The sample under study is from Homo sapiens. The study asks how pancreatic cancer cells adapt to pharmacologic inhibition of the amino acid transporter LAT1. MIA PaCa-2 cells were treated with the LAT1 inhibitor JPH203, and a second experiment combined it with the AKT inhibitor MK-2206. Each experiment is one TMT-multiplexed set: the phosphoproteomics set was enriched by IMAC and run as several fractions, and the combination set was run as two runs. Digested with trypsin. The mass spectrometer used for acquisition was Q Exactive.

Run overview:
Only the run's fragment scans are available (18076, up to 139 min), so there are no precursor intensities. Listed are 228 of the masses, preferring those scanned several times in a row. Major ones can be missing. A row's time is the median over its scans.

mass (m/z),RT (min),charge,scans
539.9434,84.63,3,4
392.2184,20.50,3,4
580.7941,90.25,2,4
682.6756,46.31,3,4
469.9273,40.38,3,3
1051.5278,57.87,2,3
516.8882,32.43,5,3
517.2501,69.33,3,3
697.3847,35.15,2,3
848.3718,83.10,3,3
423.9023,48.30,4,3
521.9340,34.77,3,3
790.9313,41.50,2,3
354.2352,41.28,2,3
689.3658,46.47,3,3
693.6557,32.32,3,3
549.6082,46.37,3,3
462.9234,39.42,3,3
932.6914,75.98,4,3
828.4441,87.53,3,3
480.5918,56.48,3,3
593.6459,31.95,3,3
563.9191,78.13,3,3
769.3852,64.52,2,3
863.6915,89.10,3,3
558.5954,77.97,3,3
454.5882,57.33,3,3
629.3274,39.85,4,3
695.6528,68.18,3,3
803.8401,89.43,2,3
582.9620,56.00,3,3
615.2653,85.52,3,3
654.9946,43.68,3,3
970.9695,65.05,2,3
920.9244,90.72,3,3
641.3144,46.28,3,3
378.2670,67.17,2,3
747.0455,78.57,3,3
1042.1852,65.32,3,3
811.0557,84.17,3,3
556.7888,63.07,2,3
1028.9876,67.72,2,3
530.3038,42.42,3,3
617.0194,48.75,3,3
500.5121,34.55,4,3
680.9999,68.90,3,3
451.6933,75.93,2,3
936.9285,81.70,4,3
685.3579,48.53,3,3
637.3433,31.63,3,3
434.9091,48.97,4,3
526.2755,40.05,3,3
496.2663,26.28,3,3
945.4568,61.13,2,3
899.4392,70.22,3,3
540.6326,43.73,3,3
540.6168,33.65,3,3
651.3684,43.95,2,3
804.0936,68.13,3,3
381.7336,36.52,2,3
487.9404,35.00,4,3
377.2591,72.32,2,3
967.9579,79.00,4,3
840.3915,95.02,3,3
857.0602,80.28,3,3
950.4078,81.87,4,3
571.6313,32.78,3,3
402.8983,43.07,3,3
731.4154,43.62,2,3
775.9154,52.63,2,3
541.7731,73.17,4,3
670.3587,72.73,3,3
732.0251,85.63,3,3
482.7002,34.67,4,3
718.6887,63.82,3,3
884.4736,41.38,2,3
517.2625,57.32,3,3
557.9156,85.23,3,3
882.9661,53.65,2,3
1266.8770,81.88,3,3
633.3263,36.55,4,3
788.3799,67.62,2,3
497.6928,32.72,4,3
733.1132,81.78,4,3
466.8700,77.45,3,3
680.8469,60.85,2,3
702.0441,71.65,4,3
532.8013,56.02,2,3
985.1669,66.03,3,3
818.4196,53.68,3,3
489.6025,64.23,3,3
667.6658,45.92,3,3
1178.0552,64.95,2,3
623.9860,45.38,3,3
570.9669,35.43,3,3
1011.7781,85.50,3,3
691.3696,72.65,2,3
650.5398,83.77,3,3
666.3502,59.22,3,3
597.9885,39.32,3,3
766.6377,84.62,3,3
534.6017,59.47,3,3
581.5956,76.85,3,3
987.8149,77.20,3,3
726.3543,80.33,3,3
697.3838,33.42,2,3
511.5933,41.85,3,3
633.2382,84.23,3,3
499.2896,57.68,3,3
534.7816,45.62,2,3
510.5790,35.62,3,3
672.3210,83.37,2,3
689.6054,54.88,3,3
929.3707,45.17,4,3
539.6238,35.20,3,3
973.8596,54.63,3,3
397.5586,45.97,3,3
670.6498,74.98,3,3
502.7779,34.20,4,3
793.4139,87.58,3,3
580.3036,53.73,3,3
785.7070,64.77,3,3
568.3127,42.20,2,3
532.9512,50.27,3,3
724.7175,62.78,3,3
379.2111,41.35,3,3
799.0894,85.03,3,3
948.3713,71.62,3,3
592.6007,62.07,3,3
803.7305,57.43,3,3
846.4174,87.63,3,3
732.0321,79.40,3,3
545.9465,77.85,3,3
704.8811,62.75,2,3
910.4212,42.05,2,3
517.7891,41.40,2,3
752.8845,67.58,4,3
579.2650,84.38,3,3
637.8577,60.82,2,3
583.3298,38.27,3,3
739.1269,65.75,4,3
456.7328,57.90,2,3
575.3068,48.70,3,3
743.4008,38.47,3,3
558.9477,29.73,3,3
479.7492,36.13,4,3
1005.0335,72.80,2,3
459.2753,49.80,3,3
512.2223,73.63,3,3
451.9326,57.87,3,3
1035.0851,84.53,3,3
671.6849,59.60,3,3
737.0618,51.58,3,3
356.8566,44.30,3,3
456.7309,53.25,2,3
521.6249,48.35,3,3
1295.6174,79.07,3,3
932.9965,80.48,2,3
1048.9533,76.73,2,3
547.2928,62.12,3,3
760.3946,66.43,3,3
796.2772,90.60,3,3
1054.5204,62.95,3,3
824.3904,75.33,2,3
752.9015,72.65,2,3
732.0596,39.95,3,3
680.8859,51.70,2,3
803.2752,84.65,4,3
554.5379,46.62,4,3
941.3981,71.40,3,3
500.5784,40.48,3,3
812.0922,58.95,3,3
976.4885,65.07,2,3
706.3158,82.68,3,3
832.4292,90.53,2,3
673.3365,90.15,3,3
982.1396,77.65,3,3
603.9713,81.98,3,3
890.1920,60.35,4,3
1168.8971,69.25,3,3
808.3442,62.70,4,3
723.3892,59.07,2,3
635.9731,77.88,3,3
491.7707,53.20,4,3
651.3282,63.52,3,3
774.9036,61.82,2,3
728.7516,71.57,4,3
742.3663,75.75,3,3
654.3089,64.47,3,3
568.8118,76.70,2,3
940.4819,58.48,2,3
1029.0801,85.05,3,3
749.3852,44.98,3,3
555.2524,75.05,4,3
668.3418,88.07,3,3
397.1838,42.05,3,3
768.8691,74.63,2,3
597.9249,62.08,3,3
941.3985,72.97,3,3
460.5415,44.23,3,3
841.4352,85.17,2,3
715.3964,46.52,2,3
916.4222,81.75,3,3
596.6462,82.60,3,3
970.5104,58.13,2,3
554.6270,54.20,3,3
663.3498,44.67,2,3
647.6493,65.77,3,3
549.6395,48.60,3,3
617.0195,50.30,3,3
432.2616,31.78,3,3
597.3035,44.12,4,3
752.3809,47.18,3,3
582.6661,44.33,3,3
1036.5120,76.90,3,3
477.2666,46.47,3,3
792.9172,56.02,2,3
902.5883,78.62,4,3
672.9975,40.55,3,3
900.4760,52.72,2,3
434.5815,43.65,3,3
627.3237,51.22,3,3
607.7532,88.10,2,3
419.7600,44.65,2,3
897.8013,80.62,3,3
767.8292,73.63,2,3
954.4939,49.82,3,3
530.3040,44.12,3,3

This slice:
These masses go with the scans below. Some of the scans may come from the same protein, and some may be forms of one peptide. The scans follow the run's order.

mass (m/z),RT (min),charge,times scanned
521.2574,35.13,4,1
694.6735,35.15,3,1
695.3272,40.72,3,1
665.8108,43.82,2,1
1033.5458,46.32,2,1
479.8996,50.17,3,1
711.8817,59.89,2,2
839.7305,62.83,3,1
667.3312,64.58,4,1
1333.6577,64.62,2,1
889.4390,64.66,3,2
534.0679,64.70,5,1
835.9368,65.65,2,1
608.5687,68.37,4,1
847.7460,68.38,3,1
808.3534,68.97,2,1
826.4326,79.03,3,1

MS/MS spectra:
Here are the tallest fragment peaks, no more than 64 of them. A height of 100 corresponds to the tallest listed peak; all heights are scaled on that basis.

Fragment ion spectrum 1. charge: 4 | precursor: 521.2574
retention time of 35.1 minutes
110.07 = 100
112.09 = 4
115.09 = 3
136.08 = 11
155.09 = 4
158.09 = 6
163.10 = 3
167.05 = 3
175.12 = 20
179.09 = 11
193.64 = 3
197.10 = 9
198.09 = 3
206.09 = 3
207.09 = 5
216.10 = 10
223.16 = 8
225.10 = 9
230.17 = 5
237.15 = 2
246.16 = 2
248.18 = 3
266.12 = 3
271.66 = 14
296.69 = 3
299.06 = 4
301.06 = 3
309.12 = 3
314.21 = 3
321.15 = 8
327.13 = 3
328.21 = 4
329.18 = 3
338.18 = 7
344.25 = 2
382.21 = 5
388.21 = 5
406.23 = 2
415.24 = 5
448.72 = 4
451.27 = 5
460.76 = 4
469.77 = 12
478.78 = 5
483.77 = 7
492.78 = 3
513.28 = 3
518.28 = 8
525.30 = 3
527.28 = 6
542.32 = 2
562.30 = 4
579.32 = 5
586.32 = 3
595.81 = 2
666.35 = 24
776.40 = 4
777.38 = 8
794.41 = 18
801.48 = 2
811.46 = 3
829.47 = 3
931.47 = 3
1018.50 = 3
Match: (tmt)-RSS(ph)LSSHSHQSQIYR [85%]; else (tmt)-RS(ph)SLSSHSHQSQIYR [10%]
The site of the modification is ambiguous.
From: Protein transport protein Sec16A (SEC16A, O15027)
Identified fragments (top candidate):
110.07,immonium H
112.09,immonium R-NH3
136.08,immonium Y
158.09,y_1-NH3+
175.12,y_1+
193.64,b_1++
197.10,internal SH-CO
198.09,internal QS-H2O
207.09,internal SH-H2O
216.10,internal QS
225.10,internal SH
230.17,tag ion
237.15,b_2++
266.12,internal HQ
271.66,b_3-H3PO4++
321.15,y_2-NH3+
328.21,b_4-H3PO4++
329.18,internal SQI
338.18,y_2+
415.24,b_6-H3PO4++
451.27,y_3+
483.77,b_7-H3PO4++
527.28,b_8-H3PO4++
542.32,b_3-H3PO4+
562.30,y_4-NH3+
579.32,y_4+
595.81,b_9-H3PO4++
666.35,y_5+
776.40,y_6-H2O+
777.38,y_6-NH3+
794.41,y_6+
829.47,b_6-H3PO4+
931.47,y_7+
1018.50,y_8+

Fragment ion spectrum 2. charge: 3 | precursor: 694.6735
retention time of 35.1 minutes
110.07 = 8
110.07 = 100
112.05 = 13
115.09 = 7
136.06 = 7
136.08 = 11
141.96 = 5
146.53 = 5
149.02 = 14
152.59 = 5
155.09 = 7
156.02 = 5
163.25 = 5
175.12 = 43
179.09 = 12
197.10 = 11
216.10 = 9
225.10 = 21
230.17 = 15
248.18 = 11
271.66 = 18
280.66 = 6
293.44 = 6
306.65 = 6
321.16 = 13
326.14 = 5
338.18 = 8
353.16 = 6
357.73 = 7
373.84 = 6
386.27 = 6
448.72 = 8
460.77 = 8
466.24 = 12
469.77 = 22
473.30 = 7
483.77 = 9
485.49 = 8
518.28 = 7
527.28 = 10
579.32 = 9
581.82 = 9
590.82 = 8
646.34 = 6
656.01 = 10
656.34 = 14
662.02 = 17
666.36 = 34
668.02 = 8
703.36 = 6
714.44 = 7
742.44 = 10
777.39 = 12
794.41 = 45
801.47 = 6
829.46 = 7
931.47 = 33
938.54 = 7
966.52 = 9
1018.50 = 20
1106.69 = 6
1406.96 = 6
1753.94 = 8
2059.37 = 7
The same neutral mass as scan 1, at another charge and at about the same time. The peaks in common include that scan's y_1+, y_2+, y_4+, y_5+, y_6+, y_7+ and y_8+.
Match: (tmt)-RSS(ph)LSSHSHQSQIYR [90%]
From: Protein transport protein Sec16A (SEC16A, O15027)
Identified fragments:
110.07,immonium H
136.08,immonium Y
175.12,y_1+
197.10,internal SH-CO
216.10,internal QS
225.10,internal SH
230.17,tag ion
271.66,b_3-H3PO4++
321.16,y_2-NH3+
338.18,y_2+
353.16,internal SHQ
386.27,b_1+
466.24,y_7++
473.30,b_2+
483.77,b_7-H3PO4++
527.28,b_8-H3PO4++
579.32,y_4+
662.02,parent-H3PO4+++
666.36,y_5+
703.36,b_11-H3PO4++
742.44,b_5-H3PO4+
777.39,y_6-NH3+
794.41,y_6+
829.46,b_6-H3PO4+
931.47,y_7+
966.52,b_7-H3PO4+
1018.50,y_8+

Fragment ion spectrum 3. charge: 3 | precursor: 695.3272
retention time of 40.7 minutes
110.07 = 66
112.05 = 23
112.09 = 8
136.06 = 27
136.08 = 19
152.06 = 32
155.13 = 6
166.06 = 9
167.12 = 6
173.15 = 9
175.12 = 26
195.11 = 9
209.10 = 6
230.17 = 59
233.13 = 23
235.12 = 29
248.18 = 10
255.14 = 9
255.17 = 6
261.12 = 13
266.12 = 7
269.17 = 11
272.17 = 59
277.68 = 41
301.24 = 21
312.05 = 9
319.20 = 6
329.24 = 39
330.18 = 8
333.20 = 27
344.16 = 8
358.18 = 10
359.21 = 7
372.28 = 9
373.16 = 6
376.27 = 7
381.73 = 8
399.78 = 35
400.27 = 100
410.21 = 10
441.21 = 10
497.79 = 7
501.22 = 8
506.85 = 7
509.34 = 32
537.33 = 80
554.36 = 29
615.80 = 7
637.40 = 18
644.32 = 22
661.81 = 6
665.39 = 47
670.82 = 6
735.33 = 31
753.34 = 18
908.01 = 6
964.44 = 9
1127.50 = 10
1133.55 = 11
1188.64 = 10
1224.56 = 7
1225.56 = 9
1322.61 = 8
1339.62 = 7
Match: (tmt)-VAHQPPYTQPHC(cam)S(ph)PR [95%]
From: Erbin (ERBIN, Q96RT1)
Identified fragments:
110.07,immonium H
112.09,immonium R-NH3
136.08,immonium Y
167.12,internal PP-CO
175.12,y_1+
195.11,internal PP
209.10,internal AH
230.17,tag ion
233.13,internal PY-CO
235.12,internal PH
255.14,y_2-NH3+
261.12,internal PY
266.12,internal HQ
269.17,b_3++
272.17,y_2+
301.24,a_1+
329.24,b_1+
333.20,b_4++
358.18,internal PPY
372.28,a_2+
381.73,b_5++
400.27,b_2+
501.22,y_4-H3PO4+
509.34,a_3+
537.33,b_3+
637.40,a_4+
665.39,b_4+
735.33,y_6-H3PO4+
964.44,y_8-H3PO4+
1127.50,y_9-H3PO4+
1224.56,y_10-H3PO4+
1225.56,y_10-H3PO4+ 13C

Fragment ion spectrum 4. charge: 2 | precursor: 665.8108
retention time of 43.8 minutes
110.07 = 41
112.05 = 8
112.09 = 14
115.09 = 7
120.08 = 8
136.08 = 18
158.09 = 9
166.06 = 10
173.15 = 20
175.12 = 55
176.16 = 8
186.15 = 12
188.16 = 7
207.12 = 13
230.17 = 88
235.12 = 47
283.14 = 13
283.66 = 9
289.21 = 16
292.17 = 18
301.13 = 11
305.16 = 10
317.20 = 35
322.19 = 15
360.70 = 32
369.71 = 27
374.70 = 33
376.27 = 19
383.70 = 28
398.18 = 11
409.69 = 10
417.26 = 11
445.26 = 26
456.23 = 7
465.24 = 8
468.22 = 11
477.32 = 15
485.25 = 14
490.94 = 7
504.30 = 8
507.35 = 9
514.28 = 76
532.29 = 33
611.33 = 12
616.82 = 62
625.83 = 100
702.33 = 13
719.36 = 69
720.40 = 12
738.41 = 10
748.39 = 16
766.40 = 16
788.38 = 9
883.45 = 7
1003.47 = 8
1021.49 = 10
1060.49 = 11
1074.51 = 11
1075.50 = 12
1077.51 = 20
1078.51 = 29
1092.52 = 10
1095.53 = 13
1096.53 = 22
Match: (tmt)-SQS(ph)PHYFR [99%]
From: G patch domain-containing protein 8 (GPATCH8, Q9UKJ3)
Identified fragments:
110.07,immonium H
112.09,immonium R-NH3
120.08,immonium F
136.08,immonium Y
158.09,y_1-NH3+
175.12,y_1+
207.12,internal PH-CO
230.17,tag ion
235.12,internal PH
289.21,a_1+
301.13,internal HY
305.16,y_2-NH3+
317.20,b_1+
322.19,y_2+
374.70,b_5-H3PO4++
398.18,internal PHY
417.26,a_2+
445.26,b_2+
456.23,b_6-H3PO4++
468.22,y_3-NH3+
485.25,y_3+
514.28,b_3-H3PO4+
611.33,b_4-H3PO4+
616.82,parent-H3PO4++
702.33,y_5-NH3+
719.36,y_5+
748.39,b_5-H3PO4+
788.38,y_6-H3PO4+

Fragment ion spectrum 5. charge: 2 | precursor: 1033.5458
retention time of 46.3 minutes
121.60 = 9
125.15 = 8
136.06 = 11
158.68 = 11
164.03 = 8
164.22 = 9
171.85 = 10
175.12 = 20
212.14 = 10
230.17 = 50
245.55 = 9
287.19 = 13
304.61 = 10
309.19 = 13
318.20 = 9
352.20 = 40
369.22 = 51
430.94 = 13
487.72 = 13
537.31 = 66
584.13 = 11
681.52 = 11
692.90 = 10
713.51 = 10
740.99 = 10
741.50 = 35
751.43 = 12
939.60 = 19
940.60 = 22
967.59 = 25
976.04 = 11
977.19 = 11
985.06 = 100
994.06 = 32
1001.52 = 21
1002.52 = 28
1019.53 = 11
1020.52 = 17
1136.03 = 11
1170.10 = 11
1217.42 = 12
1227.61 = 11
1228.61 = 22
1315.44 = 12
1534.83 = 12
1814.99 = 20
Match: (tmt)-GPK(tmt)PEPPGSGS(ph)PAPPR [80%]; else (tmt)-GPK(tmt)PEPPGS(ph)GSPAPPR [10%]
The site of the modification is ambiguous.
From: G patch domain-containing protein 8 (GPATCH8, Q9UKJ3)
Identified fragments (top candidate):
175.12,y_1+
230.17,tag ion
287.19,b_1+
352.20,y_3-NH3+
369.22,y_3+
537.31,y_5+
713.51,a_3+
741.50,b_3+
939.60,a_5+
940.60,a_5+ 13C
967.59,b_5+
1001.52,y_11-H3PO4+
1227.61,y_13-H3PO4+

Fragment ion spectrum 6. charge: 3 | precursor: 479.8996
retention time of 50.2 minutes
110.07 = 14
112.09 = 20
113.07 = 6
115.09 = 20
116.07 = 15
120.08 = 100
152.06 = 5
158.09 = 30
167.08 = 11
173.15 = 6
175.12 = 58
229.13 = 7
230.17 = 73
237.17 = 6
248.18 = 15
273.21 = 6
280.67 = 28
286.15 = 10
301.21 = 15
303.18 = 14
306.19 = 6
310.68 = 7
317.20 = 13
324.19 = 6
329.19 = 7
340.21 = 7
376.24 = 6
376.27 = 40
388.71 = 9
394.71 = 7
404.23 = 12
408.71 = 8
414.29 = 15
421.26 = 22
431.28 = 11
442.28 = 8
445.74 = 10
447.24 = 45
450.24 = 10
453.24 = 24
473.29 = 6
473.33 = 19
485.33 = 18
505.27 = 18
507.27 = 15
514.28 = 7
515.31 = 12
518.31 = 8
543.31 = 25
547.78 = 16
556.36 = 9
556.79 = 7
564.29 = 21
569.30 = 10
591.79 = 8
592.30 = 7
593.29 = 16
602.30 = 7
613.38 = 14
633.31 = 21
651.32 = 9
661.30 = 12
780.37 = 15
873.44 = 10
Match: (tmt)-SSRFS(ph)GGFGAR [99%]
From: ATP-dependent RNA helicase DDX3X (DDX3X, O00571)
Identified fragments:
112.09,immonium R-NH3
120.08,immonium F
158.09,y_1-NH3+
175.12,y_1+
229.13,y_2-NH3+
230.17,tag ion
280.67,b_3++
286.15,y_3-NH3+
303.18,y_3+
317.20,b_1+
376.24,a_2+
388.71,b_5-H3PO4++
404.23,b_2+
445.74,b_7-H3PO4++
447.24,parent-H3PO4+++
450.24,y_4+
507.27,y_5+
543.31,b_3-NH3+
547.78,b_9-H3PO4++
564.29,y_6+
633.31,y_7-H3PO4+
780.37,y_8-H3PO4+

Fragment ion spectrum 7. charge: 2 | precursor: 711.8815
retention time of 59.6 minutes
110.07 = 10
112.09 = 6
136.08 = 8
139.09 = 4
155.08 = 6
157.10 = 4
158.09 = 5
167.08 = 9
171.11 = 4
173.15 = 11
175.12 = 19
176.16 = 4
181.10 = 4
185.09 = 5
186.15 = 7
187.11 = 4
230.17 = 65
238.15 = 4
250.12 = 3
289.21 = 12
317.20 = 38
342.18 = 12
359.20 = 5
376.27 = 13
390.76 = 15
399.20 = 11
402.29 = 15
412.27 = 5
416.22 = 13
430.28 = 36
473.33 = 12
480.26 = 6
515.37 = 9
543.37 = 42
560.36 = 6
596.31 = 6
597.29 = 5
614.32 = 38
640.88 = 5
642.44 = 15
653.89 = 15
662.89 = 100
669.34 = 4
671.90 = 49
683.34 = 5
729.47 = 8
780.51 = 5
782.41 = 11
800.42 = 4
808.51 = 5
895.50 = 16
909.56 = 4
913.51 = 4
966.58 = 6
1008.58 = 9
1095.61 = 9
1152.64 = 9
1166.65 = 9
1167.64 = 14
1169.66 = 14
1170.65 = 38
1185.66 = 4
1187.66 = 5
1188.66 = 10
Match: (tmt)-SILVS(ph)PTGPSR [98%]
From: Ribosomal RNA processing protein 1 homolog B (RRP1B, Q14684)
Identified fragments:
112.09,immonium R-NH3
155.08,internal GP
157.10,internal PS-CO
158.09,y_1-NH3+
167.08,internal PS-H2O
175.12,y_1+
185.09,internal PS
230.17,tag ion
289.21,a_1+
317.20,b_1+
342.18,y_3-NH3+
359.20,y_3+
399.20,y_4-NH3+
402.29,a_2+
412.27,b_2-H2O+
416.22,y_4+
430.28,b_2+
515.37,a_3+
543.37,b_3+
596.31,y_6-H2O+
597.29,y_6-NH3+
614.32,y_6+
642.44,b_4+
662.89,parent-H3PO4++
683.34,y_7-H3PO4+
782.41,y_8-H3PO4+
808.51,b_6-H3PO4+
895.50,y_9-H3PO4+
909.56,b_7-H3PO4+
966.58,b_8-H3PO4+
1008.58,y_10-H3PO4+

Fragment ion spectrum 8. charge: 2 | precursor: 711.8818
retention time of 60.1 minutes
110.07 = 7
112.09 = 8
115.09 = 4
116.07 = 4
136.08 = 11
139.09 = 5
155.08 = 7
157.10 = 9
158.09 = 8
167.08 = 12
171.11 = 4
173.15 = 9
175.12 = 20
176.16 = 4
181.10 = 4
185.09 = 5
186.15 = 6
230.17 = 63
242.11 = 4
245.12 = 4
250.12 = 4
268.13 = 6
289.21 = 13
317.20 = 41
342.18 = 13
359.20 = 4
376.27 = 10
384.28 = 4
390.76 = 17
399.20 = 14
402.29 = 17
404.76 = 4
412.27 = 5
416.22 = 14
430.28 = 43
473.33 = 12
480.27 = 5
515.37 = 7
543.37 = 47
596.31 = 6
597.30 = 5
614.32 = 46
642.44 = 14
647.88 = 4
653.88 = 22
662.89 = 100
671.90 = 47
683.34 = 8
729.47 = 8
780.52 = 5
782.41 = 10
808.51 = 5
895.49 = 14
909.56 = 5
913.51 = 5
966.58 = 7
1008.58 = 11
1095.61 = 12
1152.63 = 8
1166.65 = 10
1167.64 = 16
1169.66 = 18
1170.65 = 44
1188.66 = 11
The same precursor as scan 7. Recurring here: scan 7's b_1+, b_2+, b_3+, b_4+, y_1+, y_3+, y_4+ and y_6+.
Match: (tmt)-SILVS(ph)PTGPSR [99%]
From: Ribosomal RNA processing protein 1 homolog B (RRP1B, Q14684)
Identified fragments:
112.09,immonium R-NH3
155.08,internal GP
157.10,internal PS-CO
158.09,y_1-NH3+
167.08,internal PS-H2O
175.12,y_1+
185.09,internal PS
230.17,tag ion
242.11,internal GPS
245.12,y_2-NH3+
289.21,a_1+
317.20,b_1+
342.18,y_3-NH3+
359.20,y_3+
399.20,y_4-NH3+
402.29,a_2+
412.27,b_2-H2O+
416.22,y_4+
430.28,b_2+
515.37,a_3+
543.37,b_3+
596.31,y_6-H2O+
597.30,y_6-NH3+
614.32,y_6+
642.44,b_4+
662.89,parent-H3PO4++
683.34,y_7-H3PO4+
782.41,y_8-H3PO4+
808.51,b_6-H3PO4+
895.49,y_9-H3PO4+
909.56,b_7-H3PO4+
966.58,b_8-H3PO4+
1008.58,y_10-H3PO4+

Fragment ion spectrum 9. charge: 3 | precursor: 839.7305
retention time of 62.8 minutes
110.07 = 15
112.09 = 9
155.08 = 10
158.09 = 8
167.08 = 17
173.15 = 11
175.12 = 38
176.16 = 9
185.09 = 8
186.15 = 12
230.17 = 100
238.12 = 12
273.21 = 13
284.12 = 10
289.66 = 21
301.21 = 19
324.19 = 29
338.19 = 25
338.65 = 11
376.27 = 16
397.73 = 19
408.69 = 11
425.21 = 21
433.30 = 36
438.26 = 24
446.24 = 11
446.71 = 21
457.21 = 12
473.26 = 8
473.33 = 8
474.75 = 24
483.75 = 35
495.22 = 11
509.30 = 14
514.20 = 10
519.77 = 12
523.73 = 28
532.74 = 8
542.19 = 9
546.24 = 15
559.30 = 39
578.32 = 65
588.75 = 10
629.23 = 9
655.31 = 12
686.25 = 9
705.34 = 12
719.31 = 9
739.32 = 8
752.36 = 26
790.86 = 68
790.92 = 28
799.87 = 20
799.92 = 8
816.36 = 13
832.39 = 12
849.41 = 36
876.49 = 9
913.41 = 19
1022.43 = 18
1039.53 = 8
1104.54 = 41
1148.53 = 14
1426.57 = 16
Match: (tmt)-AHAS(ph)PFSGALTPSAPPGPEM(ox)NR [90%]
From: Protein transport protein Sec16A (SEC16A, O15027)
Identified fragments:
110.07,immonium H
112.09,immonium R-NH3
158.09,y_1-NH3+
175.12,y_1+
230.17,tag ion
273.21,a_1+
284.12,internal GPE
289.66,b_4-H3PO4++
301.21,b_1+
338.19,b_5-H3PO4++
338.65,b_4++
408.69,y_7++
425.21,y_8-CH4SO++
438.26,b_2+
457.21,y_8++
483.75,b_8-H3PO4++
495.22,b_7-H2O++
509.30,b_3+
523.73,b_8-H2O++
532.74,b_8++
578.32,b_4-H3PO4+
655.31,y_6-CH4SO+
719.31,y_6+
752.36,y_7-CH4SO+
790.86,y_16-NH3++
816.36,y_7+
849.41,y_8-CH4SO+
913.41,y_8+
1104.54,y_11-CH4SO+

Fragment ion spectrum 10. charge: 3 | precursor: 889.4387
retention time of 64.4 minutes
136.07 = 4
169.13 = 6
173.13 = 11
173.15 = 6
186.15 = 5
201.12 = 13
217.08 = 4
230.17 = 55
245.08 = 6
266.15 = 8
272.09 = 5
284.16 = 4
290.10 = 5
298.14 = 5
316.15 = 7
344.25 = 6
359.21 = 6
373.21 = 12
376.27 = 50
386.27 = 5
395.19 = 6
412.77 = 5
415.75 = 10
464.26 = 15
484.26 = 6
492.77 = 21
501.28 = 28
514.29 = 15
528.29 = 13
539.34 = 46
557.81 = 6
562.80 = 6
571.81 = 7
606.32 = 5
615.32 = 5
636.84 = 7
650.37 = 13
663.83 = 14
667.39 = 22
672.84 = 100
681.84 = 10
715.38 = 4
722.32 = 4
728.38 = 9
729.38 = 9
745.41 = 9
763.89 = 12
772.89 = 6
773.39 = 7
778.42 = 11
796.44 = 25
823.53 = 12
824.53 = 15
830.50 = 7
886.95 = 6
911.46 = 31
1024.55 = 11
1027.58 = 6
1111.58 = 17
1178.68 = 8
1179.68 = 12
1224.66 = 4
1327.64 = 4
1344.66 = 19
Match: (tmt)-RTGSNIS(ph)GASSDISLDEQYK(tmt) [99%]
From: Oxysterol-binding protein 1 (OSBP, P22059)
Identified fragments:
136.07,immonium Y
173.13,internal IS-CO
201.12,internal IS
217.08,internal DE-CO
230.17,tag ion
245.08,internal DE
272.09,internal SSD-H2O
290.10,internal SSD
298.14,internal SDI-H2O
316.15,internal SDI
373.21,b_5++
376.27,y_1+
386.27,b_1+
464.26,b_7-H3PO4++
492.77,b_8-H3PO4++
528.29,b_9-H3PO4++
539.34,y_2+
571.81,b_10-H3PO4++
615.32,b_11-H3PO4++
650.37,y_3-NH3+
667.39,y_3+
672.84,b_12-H3PO4++
728.38,b_5-NH3+
729.38,b_13-H3PO4++
745.41,b_5+
772.89,b_14-H3PO4++
773.39,b_14-H3PO4++ 13C
778.42,y_4-H2O+
796.44,y_4+
886.95,b_16-H3PO4++
911.46,y_5+
1024.55,y_6+
1111.58,y_7+
1224.66,y_8+
1344.66,b_12-H3PO4+

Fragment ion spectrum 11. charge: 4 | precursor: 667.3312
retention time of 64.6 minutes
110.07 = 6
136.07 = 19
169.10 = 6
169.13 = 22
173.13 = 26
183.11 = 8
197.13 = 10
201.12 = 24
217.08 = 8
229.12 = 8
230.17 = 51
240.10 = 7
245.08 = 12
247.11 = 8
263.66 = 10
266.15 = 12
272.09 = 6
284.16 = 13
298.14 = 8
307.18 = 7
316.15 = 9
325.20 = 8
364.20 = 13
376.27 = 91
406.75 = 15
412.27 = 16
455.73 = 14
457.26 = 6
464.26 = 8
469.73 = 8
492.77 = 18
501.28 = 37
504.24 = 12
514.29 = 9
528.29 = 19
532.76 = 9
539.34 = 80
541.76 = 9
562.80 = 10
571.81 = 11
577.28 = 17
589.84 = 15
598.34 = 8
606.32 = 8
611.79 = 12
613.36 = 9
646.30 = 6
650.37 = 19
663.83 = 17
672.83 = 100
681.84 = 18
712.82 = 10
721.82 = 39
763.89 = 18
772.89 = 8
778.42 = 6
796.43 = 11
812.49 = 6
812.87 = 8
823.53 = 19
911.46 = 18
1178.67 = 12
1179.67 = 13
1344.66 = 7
The same neutral mass as scan 10, at another charge and at about the same time. A modification may sit on another residue here, which would move the fragments between the two sites. The peaks in common include scan 10's y_1+, y_2+, y_4+ and y_5+.
Match: (tmt)-RTGS(ph)NISGASSDISLDEQYK(tmt) [55%]; else (tmt)-RT(ph)GSNISGASSDISLDEQYK(tmt) [45%]
The site of the modification is ambiguous.
From: Oxysterol-binding protein 1 (OSBP, P22059)
Identified fragments (top candidate):
136.07,immonium Y
173.13,internal IS-CO
183.11,internal IS-H2O
201.12,internal IS
217.08,internal DE-CO
229.12,internal DI
230.17,tag ion
245.08,internal DE
298.14,internal SDI-H2O
307.18,b_4-H3PO4++
316.15,internal SDI
364.20,b_5-H3PO4++
376.27,y_1+
464.26,b_7-H3PO4++
469.73,b_6++
492.77,b_8-H3PO4++
504.24,b_7-H2O++
528.29,b_9-H3PO4++
532.76,b_8-H2O++
539.34,y_2+
541.76,b_8++
571.81,b_10-H3PO4++
577.28,b_9++
611.79,b_10-H2O++
613.36,b_4-H3PO4+
650.37,y_3-NH3+
672.83,b_12-H3PO4++
712.82,b_12-H2O++
721.82,b_12++
772.89,b_14-H3PO4++
778.42,y_4-H2O+
796.43,y_4+
812.87,b_14-H2O++
911.46,y_5+
1344.66,b_12-H3PO4+

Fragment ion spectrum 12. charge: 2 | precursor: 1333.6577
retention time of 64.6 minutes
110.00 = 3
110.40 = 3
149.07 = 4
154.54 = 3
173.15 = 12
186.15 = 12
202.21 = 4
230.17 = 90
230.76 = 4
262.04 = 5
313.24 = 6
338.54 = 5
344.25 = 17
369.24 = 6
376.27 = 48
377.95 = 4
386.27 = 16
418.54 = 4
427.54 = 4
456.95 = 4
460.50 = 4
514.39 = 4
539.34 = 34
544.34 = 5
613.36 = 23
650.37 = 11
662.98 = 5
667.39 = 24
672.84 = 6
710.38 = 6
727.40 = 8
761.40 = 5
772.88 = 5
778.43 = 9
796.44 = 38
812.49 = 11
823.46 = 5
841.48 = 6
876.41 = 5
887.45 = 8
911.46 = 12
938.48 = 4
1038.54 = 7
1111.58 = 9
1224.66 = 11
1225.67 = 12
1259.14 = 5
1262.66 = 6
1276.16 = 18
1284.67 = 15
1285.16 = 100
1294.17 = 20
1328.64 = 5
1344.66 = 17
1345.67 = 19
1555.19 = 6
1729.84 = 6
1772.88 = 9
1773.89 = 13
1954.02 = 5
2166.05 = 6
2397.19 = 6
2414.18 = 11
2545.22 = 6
Match: (tmt)-RTGSNISGASS(ph)DISLDEQYK(tmt) [25%]; else (tmt)-RTGSNIS(ph)GASSDISLDEQYK(tmt) [25%]; else (tmt)-RTGS(ph)NISGASSDISLDEQYK(tmt) [20%]; else (tmt)-RTGSNISGAS(ph)SDISLDEQYK(tmt) [20%]
The site of the modification is ambiguous.
From: Oxysterol-binding protein 1 (OSBP, P22059)
Identified fragments (top candidate):
230.17,tag ion
376.27,y_1+
386.27,b_1+
539.34,y_2+
544.34,b_3+
613.36,b_4-H2O+
650.37,y_3-NH3+
667.39,y_3+
672.84,b_12-H3PO4++
727.40,b_5-H2O+
778.43,y_4-H2O+
796.44,y_4+
911.46,y_5+
1111.58,y_7+
1224.66,y_8+
1225.67,y_8+ 13C
1284.67,parent-H3PO4++
1344.66,b_12-H3PO4+
1345.67,b_12-H3PO4+ 13C
1772.88,b_16-H3PO4+
1773.89,b_16-H3PO4+ 13C

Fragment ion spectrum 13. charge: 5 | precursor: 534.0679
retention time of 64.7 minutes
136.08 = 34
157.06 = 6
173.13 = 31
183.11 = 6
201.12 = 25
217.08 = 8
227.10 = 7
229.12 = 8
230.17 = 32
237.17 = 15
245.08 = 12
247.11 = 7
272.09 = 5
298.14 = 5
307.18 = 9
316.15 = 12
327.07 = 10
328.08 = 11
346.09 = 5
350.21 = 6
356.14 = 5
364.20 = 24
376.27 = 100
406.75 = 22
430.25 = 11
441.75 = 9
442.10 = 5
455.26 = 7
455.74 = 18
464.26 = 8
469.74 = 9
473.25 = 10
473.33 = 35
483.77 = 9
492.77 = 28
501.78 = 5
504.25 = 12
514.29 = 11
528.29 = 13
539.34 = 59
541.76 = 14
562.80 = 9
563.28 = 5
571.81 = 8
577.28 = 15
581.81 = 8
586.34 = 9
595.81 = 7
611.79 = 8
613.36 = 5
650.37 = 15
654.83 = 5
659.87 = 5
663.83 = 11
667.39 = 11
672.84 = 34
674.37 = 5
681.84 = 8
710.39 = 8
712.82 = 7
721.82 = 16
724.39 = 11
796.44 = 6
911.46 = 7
The same neutral mass as scan 10, at another charge and at about the same time. A modification may sit on another residue here, which would move the fragments between the two sites. Recurring here: that scan's y_1+, y_2+, y_3+, y_4+ and y_5+.
Match: (tmt)-RTGS(ph)NISGASSDISLDEQYK(tmt) [75%]; else (tmt)-RT(ph)GSNISGASSDISLDEQYK(tmt) [25%]
The site of the modification is ambiguous.
From: Oxysterol-binding protein 1 (OSBP, P22059)
Identified fragments (top candidate):
136.08,immonium Y
173.13,internal IS-CO
183.11,internal IS-H2O
201.12,internal IS
217.08,internal DE-CO
229.12,internal DI
230.17,tag ion
245.08,internal DE
298.14,internal SDI-H2O
307.18,b_4-H3PO4++
316.15,internal SDI
364.20,b_5-H3PO4++
376.27,y_1+
464.26,b_7-H3PO4++
469.74,b_6++
492.77,b_8-H3PO4++
504.25,b_7-H2O++
528.29,b_9-H3PO4++
539.34,y_2+
541.76,b_8++
571.81,b_10-H3PO4++
577.28,b_9++
611.79,b_10-H2O++
613.36,b_4-H3PO4+
650.37,y_3-NH3+
667.39,y_3+
672.84,b_12-H3PO4++
712.82,b_12-H2O++
721.82,b_12++
796.44,y_4+
911.46,y_5+

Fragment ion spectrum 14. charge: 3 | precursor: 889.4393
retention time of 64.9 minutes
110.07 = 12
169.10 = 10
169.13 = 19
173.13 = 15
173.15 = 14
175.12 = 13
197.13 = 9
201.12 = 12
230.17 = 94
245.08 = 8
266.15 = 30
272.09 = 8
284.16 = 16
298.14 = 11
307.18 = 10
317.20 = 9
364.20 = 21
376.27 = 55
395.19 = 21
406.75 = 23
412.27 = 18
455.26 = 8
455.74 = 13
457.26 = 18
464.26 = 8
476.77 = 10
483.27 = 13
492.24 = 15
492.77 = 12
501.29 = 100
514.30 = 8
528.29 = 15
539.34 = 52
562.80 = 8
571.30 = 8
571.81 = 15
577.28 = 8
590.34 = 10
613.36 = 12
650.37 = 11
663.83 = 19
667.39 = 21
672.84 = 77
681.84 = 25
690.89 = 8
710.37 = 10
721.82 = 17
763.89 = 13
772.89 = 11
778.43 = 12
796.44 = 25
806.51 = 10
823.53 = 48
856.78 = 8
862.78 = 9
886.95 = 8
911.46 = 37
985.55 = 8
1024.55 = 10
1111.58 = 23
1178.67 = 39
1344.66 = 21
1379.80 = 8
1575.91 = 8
The same precursor as scan 10. A modification may sit on another residue here, which would move the fragments between the two sites. The peaks in common include scan 10's y_1+, y_2+, y_3+, y_4+, y_5+, y_6+ and y_7+.
Match: (tmt)-RTGS(ph)NISGASSDISLDEQYK(tmt) [75%]; else (tmt)-RT(ph)GSNISGASSDISLDEQYK(tmt) [25%]
The site of the modification is ambiguous.
From: Oxysterol-binding protein 1 (OSBP, P22059)
Identified fragments (top candidate):
230.17,tag ion
307.18,b_4-H3PO4++
364.20,b_5-H3PO4++
376.27,y_1+
464.26,b_7-H3PO4++
492.77,b_8-H3PO4++
528.29,b_9-H3PO4++
539.34,y_2+
571.81,b_10-H3PO4++
577.28,b_9++
613.36,b_4-H3PO4+
650.37,y_3-NH3+
667.39,y_3+
672.84,b_12-H3PO4++
721.82,b_12++
772.89,b_14-H3PO4++
778.43,y_4-H2O+
796.44,y_4+
856.78,parent-H3PO4+++
886.95,b_16-H3PO4++
911.46,y_5+
1024.55,y_6+
1111.58,y_7+
1344.66,b_12-H3PO4+

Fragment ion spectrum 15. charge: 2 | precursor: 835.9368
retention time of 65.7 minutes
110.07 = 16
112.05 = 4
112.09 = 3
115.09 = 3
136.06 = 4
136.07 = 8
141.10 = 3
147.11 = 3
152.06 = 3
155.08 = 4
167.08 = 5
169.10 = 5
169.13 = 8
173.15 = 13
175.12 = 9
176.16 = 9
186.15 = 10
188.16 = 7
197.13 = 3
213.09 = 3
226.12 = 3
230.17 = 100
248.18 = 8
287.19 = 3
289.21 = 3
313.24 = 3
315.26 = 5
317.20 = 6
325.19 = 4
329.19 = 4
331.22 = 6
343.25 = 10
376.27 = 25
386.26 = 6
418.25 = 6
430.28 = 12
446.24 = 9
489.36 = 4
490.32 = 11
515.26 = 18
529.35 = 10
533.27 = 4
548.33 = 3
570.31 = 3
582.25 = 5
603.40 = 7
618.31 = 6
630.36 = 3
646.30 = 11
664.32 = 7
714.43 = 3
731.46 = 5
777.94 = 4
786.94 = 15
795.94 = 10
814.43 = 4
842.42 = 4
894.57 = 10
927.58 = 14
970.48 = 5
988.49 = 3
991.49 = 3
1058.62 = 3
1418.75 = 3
Match: (tmt)-SES(ph)MPVQLNK(tmt) [99%]
From: TBC1 domain family member 5 (TBC1D5, Q92609)
Identified fragments:
230.17,tag ion
289.21,a_1+
317.20,b_1+
325.19,internal PVQ
376.27,y_1+
418.25,a_2+
446.24,b_2+
490.32,y_2+
515.26,b_3-H3PO4+
603.40,y_3+
646.30,b_4-H3PO4+
714.43,y_4-NH3+
731.46,y_4+
786.94,parent-H3PO4++
842.42,b_6-H3PO4+
927.58,y_6+
970.48,b_7-H3PO4+
1058.62,y_7+

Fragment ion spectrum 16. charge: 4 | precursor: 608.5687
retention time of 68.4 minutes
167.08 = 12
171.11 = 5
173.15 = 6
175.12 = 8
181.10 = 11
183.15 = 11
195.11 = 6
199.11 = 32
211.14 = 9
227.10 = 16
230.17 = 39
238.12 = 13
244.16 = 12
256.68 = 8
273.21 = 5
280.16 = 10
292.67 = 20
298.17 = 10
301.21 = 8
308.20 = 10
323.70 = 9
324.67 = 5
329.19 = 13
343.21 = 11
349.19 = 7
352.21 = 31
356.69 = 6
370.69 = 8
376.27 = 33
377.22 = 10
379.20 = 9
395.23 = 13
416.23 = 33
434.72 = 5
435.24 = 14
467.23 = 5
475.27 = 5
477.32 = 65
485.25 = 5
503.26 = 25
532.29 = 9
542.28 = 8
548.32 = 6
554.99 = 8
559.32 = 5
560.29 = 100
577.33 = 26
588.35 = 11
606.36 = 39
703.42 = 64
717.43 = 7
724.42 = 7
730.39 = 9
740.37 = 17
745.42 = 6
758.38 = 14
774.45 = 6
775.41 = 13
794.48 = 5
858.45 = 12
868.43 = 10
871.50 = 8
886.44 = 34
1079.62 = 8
Match: (tmt)-ADSGPTQPPLSLS(ph)PAPETK(tmt) [70%]; else (tmt)-ADSGPTQPPLS(ph)LSPAPETK(tmt) [30%]
The site of the modification is ambiguous.
From: Protein transport protein Sec16A (SEC16A, O15027)
Identified fragments (top candidate):
171.11,internal PT-CO
181.10,internal PT-H2O
183.15,internal PL-CO
195.11,internal PP
199.11,internal PT
211.14,internal PL
227.10,internal PE
230.17,tag ion
273.21,a_1+
280.16,internal PLS-H2O
298.17,internal PLS
301.21,b_1+
308.20,internal PPL
343.21,y_4-H2O++
352.21,y_4++
376.27,y_1+
395.23,internal PPLS
416.23,b_2+
475.27,a_3+
477.32,y_2+
485.25,b_3-H2O+
503.26,b_3+
532.29,a_4+
542.28,b_4-H2O+
560.29,b_4+
588.35,y_3-H2O+
606.36,y_3+
703.42,y_4+
724.42,y_12-H3PO4++
730.39,a_6+
740.37,b_6-H2O+
758.38,b_6+
774.45,y_5+
858.45,a_7+
868.43,b_7-H2O+
871.50,y_6+
886.44,b_7+

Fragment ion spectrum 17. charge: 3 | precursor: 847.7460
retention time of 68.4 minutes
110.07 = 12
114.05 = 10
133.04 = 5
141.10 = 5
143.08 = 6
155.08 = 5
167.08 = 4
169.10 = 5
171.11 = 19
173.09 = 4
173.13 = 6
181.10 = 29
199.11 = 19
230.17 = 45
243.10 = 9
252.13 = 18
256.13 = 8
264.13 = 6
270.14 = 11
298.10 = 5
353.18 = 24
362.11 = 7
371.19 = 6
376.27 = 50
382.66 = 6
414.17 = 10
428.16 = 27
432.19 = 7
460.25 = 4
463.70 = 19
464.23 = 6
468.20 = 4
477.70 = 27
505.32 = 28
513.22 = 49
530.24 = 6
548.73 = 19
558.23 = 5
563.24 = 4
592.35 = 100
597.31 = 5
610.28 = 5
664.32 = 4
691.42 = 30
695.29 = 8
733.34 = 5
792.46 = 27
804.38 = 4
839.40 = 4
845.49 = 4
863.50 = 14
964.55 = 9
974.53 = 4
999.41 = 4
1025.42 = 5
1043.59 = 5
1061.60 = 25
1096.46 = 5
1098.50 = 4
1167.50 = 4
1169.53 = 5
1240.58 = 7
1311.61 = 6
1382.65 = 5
Match: (ac)-AEPPS(ph)PVHC(cam)VAAAAPTATVSEK(tmt) [99%]
From: Lysine-specific demethylase RSBN1L (RSBN1L, Q6PCB5)
Identified fragments:
110.07,immonium H
114.05,b_1+
133.04,immonium C(cam)
141.10,internal AP-CO
143.08,internal AA
155.08,internal TA-H2O
169.10,internal AP
171.11,internal VA
173.09,internal TA
181.10,internal PT-H2O
199.11,internal PT
230.17,tag ion
243.10,b_2+
252.13,internal APT-H2O
270.14,internal APT
298.10,internal HC(cam)
362.11,internal PPS(ph)
371.19,internal PTAT
376.27,y_1+
468.20,internal HC(cam)VA
505.32,y_2+
558.23,internal PPS(ph)PV
592.35,y_3+
664.32,internal PVHC(cam)VA
691.42,y_4+
695.29,internal PPS(ph)PVH
792.46,y_5+
839.40,b_8-H3PO4+
845.49,y_6-H2O+
863.50,y_6+
964.55,y_7+
1043.59,y_8-H2O+
1061.60,y_8+
1098.50,b_10-H3PO4+
1169.53,b_11-H3PO4+
1240.58,b_12-H3PO4+
1311.61,b_13-H3PO4+
1382.65,b_14-H3PO4+

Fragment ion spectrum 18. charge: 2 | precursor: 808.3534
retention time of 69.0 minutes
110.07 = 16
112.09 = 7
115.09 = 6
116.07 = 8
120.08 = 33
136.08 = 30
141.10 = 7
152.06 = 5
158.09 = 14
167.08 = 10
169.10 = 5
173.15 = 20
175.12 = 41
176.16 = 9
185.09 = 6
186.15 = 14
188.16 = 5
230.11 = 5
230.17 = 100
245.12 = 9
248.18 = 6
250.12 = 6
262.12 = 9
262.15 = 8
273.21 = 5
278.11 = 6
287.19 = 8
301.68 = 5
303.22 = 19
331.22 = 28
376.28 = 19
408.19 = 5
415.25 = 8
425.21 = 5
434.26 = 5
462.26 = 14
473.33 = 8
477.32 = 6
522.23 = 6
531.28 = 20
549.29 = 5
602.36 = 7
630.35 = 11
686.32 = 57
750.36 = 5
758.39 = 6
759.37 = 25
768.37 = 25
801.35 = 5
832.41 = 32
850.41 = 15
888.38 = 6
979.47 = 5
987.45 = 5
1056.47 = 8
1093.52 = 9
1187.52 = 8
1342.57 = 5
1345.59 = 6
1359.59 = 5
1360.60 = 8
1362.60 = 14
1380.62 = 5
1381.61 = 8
Match: (tmt)-TMS(ph)VSDFNYSR [98%]
From: Erbin (ERBIN, Q96RT1)
Identified fragments:
112.09,immonium R-NH3
120.08,immonium F
136.08,immonium Y
158.09,y_1-NH3+
175.12,y_1+
230.17,tag ion
245.12,y_2-NH3+
250.12,internal NY-CO
262.12,internal FN
262.15,y_2+
278.11,internal NY
303.22,a_1+
331.22,b_1+
408.19,y_3-NH3+
425.21,y_3+
434.26,a_2+
462.26,b_2+
522.23,y_4-NH3+
531.28,b_3-H3PO4+
630.35,b_4-H3PO4+
686.32,y_5+
759.37,parent-H3PO4++
801.35,y_6+
832.41,b_6-H3PO4+
888.38,y_7+
979.47,b_7-H3PO4+
987.45,y_8+
1056.47,y_9-H3PO4+
1093.52,b_8-H3PO4+
1187.52,y_10-H3PO4+

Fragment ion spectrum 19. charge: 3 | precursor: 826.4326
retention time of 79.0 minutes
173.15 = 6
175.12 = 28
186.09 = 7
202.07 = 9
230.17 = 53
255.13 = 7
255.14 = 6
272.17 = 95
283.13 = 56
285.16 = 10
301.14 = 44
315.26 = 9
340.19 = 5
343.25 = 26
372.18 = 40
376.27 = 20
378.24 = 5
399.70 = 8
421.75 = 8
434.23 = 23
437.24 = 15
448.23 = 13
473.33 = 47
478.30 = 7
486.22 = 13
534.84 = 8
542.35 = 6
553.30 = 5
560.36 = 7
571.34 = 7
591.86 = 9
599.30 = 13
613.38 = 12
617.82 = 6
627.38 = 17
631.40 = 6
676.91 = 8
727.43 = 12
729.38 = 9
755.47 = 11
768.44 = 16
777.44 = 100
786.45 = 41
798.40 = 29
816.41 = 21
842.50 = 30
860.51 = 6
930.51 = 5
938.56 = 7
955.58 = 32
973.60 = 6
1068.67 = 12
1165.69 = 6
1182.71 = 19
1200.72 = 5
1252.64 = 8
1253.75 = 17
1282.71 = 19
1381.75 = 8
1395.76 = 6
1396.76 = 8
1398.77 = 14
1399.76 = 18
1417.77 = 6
Match: none found

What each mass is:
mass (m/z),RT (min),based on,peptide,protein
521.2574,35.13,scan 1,(tmt)-RSS(ph)LSSHSHQSQIYR (site uncertain),SEC16A
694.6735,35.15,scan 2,(tmt)-RSS(ph)LSSHSHQSQIYR,SEC16A
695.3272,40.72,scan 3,(tmt)-VAHQPPYTQPHC(cam)S(ph)PR,ERBIN
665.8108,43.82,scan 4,(tmt)-SQS(ph)PHYFR,GPATCH8
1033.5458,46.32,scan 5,(tmt)-GPK(tmt)PEPPGSGS(ph)PAPPR (site uncertain),GPATCH8
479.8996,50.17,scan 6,(tmt)-SSRFS(ph)GGFGAR,DDX3X
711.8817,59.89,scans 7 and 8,(tmt)-SILVS(ph)PTGPSR,RRP1B
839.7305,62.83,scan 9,(tmt)-AHAS(ph)PFSGALTPSAPPGPEM(ox)NR,SEC16A
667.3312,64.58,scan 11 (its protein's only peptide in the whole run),(tmt)-RTGS(ph)NISGASSDISLDEQYK(tmt) (site uncertain),OSBP (rests on one peptide)
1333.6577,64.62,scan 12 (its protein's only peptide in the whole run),(tmt)-RTGSNISGASS(ph)DISLDEQYK(tmt) (site uncertain),OSBP (rests on one peptide)
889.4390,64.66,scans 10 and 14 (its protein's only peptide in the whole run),(tmt)-RTGSNIS(ph)GASSDISLDEQYK(tmt),OSBP (rests on one peptide)
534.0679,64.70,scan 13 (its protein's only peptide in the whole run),(tmt)-RTGS(ph)NISGASSDISLDEQYK(tmt) (site uncertain),OSBP (rests on one peptide)
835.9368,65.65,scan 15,(tmt)-SES(ph)MPVQLNK(tmt),TBC1D5
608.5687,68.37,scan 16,(tmt)-ADSGPTQPPLSLS(ph)PAPETK(tmt) (site uncertain),SEC16A
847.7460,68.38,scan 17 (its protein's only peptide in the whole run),(ac)-AEPPS(ph)PVHC(cam)VAAAAPTATVSEK(tmt),RSBN1L (rests on one peptide)
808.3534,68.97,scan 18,(tmt)-TMS(ph)VSDFNYSR,ERBIN
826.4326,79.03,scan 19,unlabelled,-

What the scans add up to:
- Scans 1, 2, 9 and 16: 3 peptides of Protein transport protein Sec16A (SEC16A, O15027). These scans cover residues 119-140, 1367-1381 and 2071-2089 of its 2357 residues.
- Scans 3 and 18: 2 peptides of Erbin (ERBIN, Q96RT1). These scans cover residues 1156-1166 and 1298-1312 of its 1412 residues.
- Scans 4 and 5: 2 peptides of G patch domain-containing protein 8 (GPATCH8, Q9UKJ3). These scans cover residues 730-745 and 1033-1040 of its 1502 residues.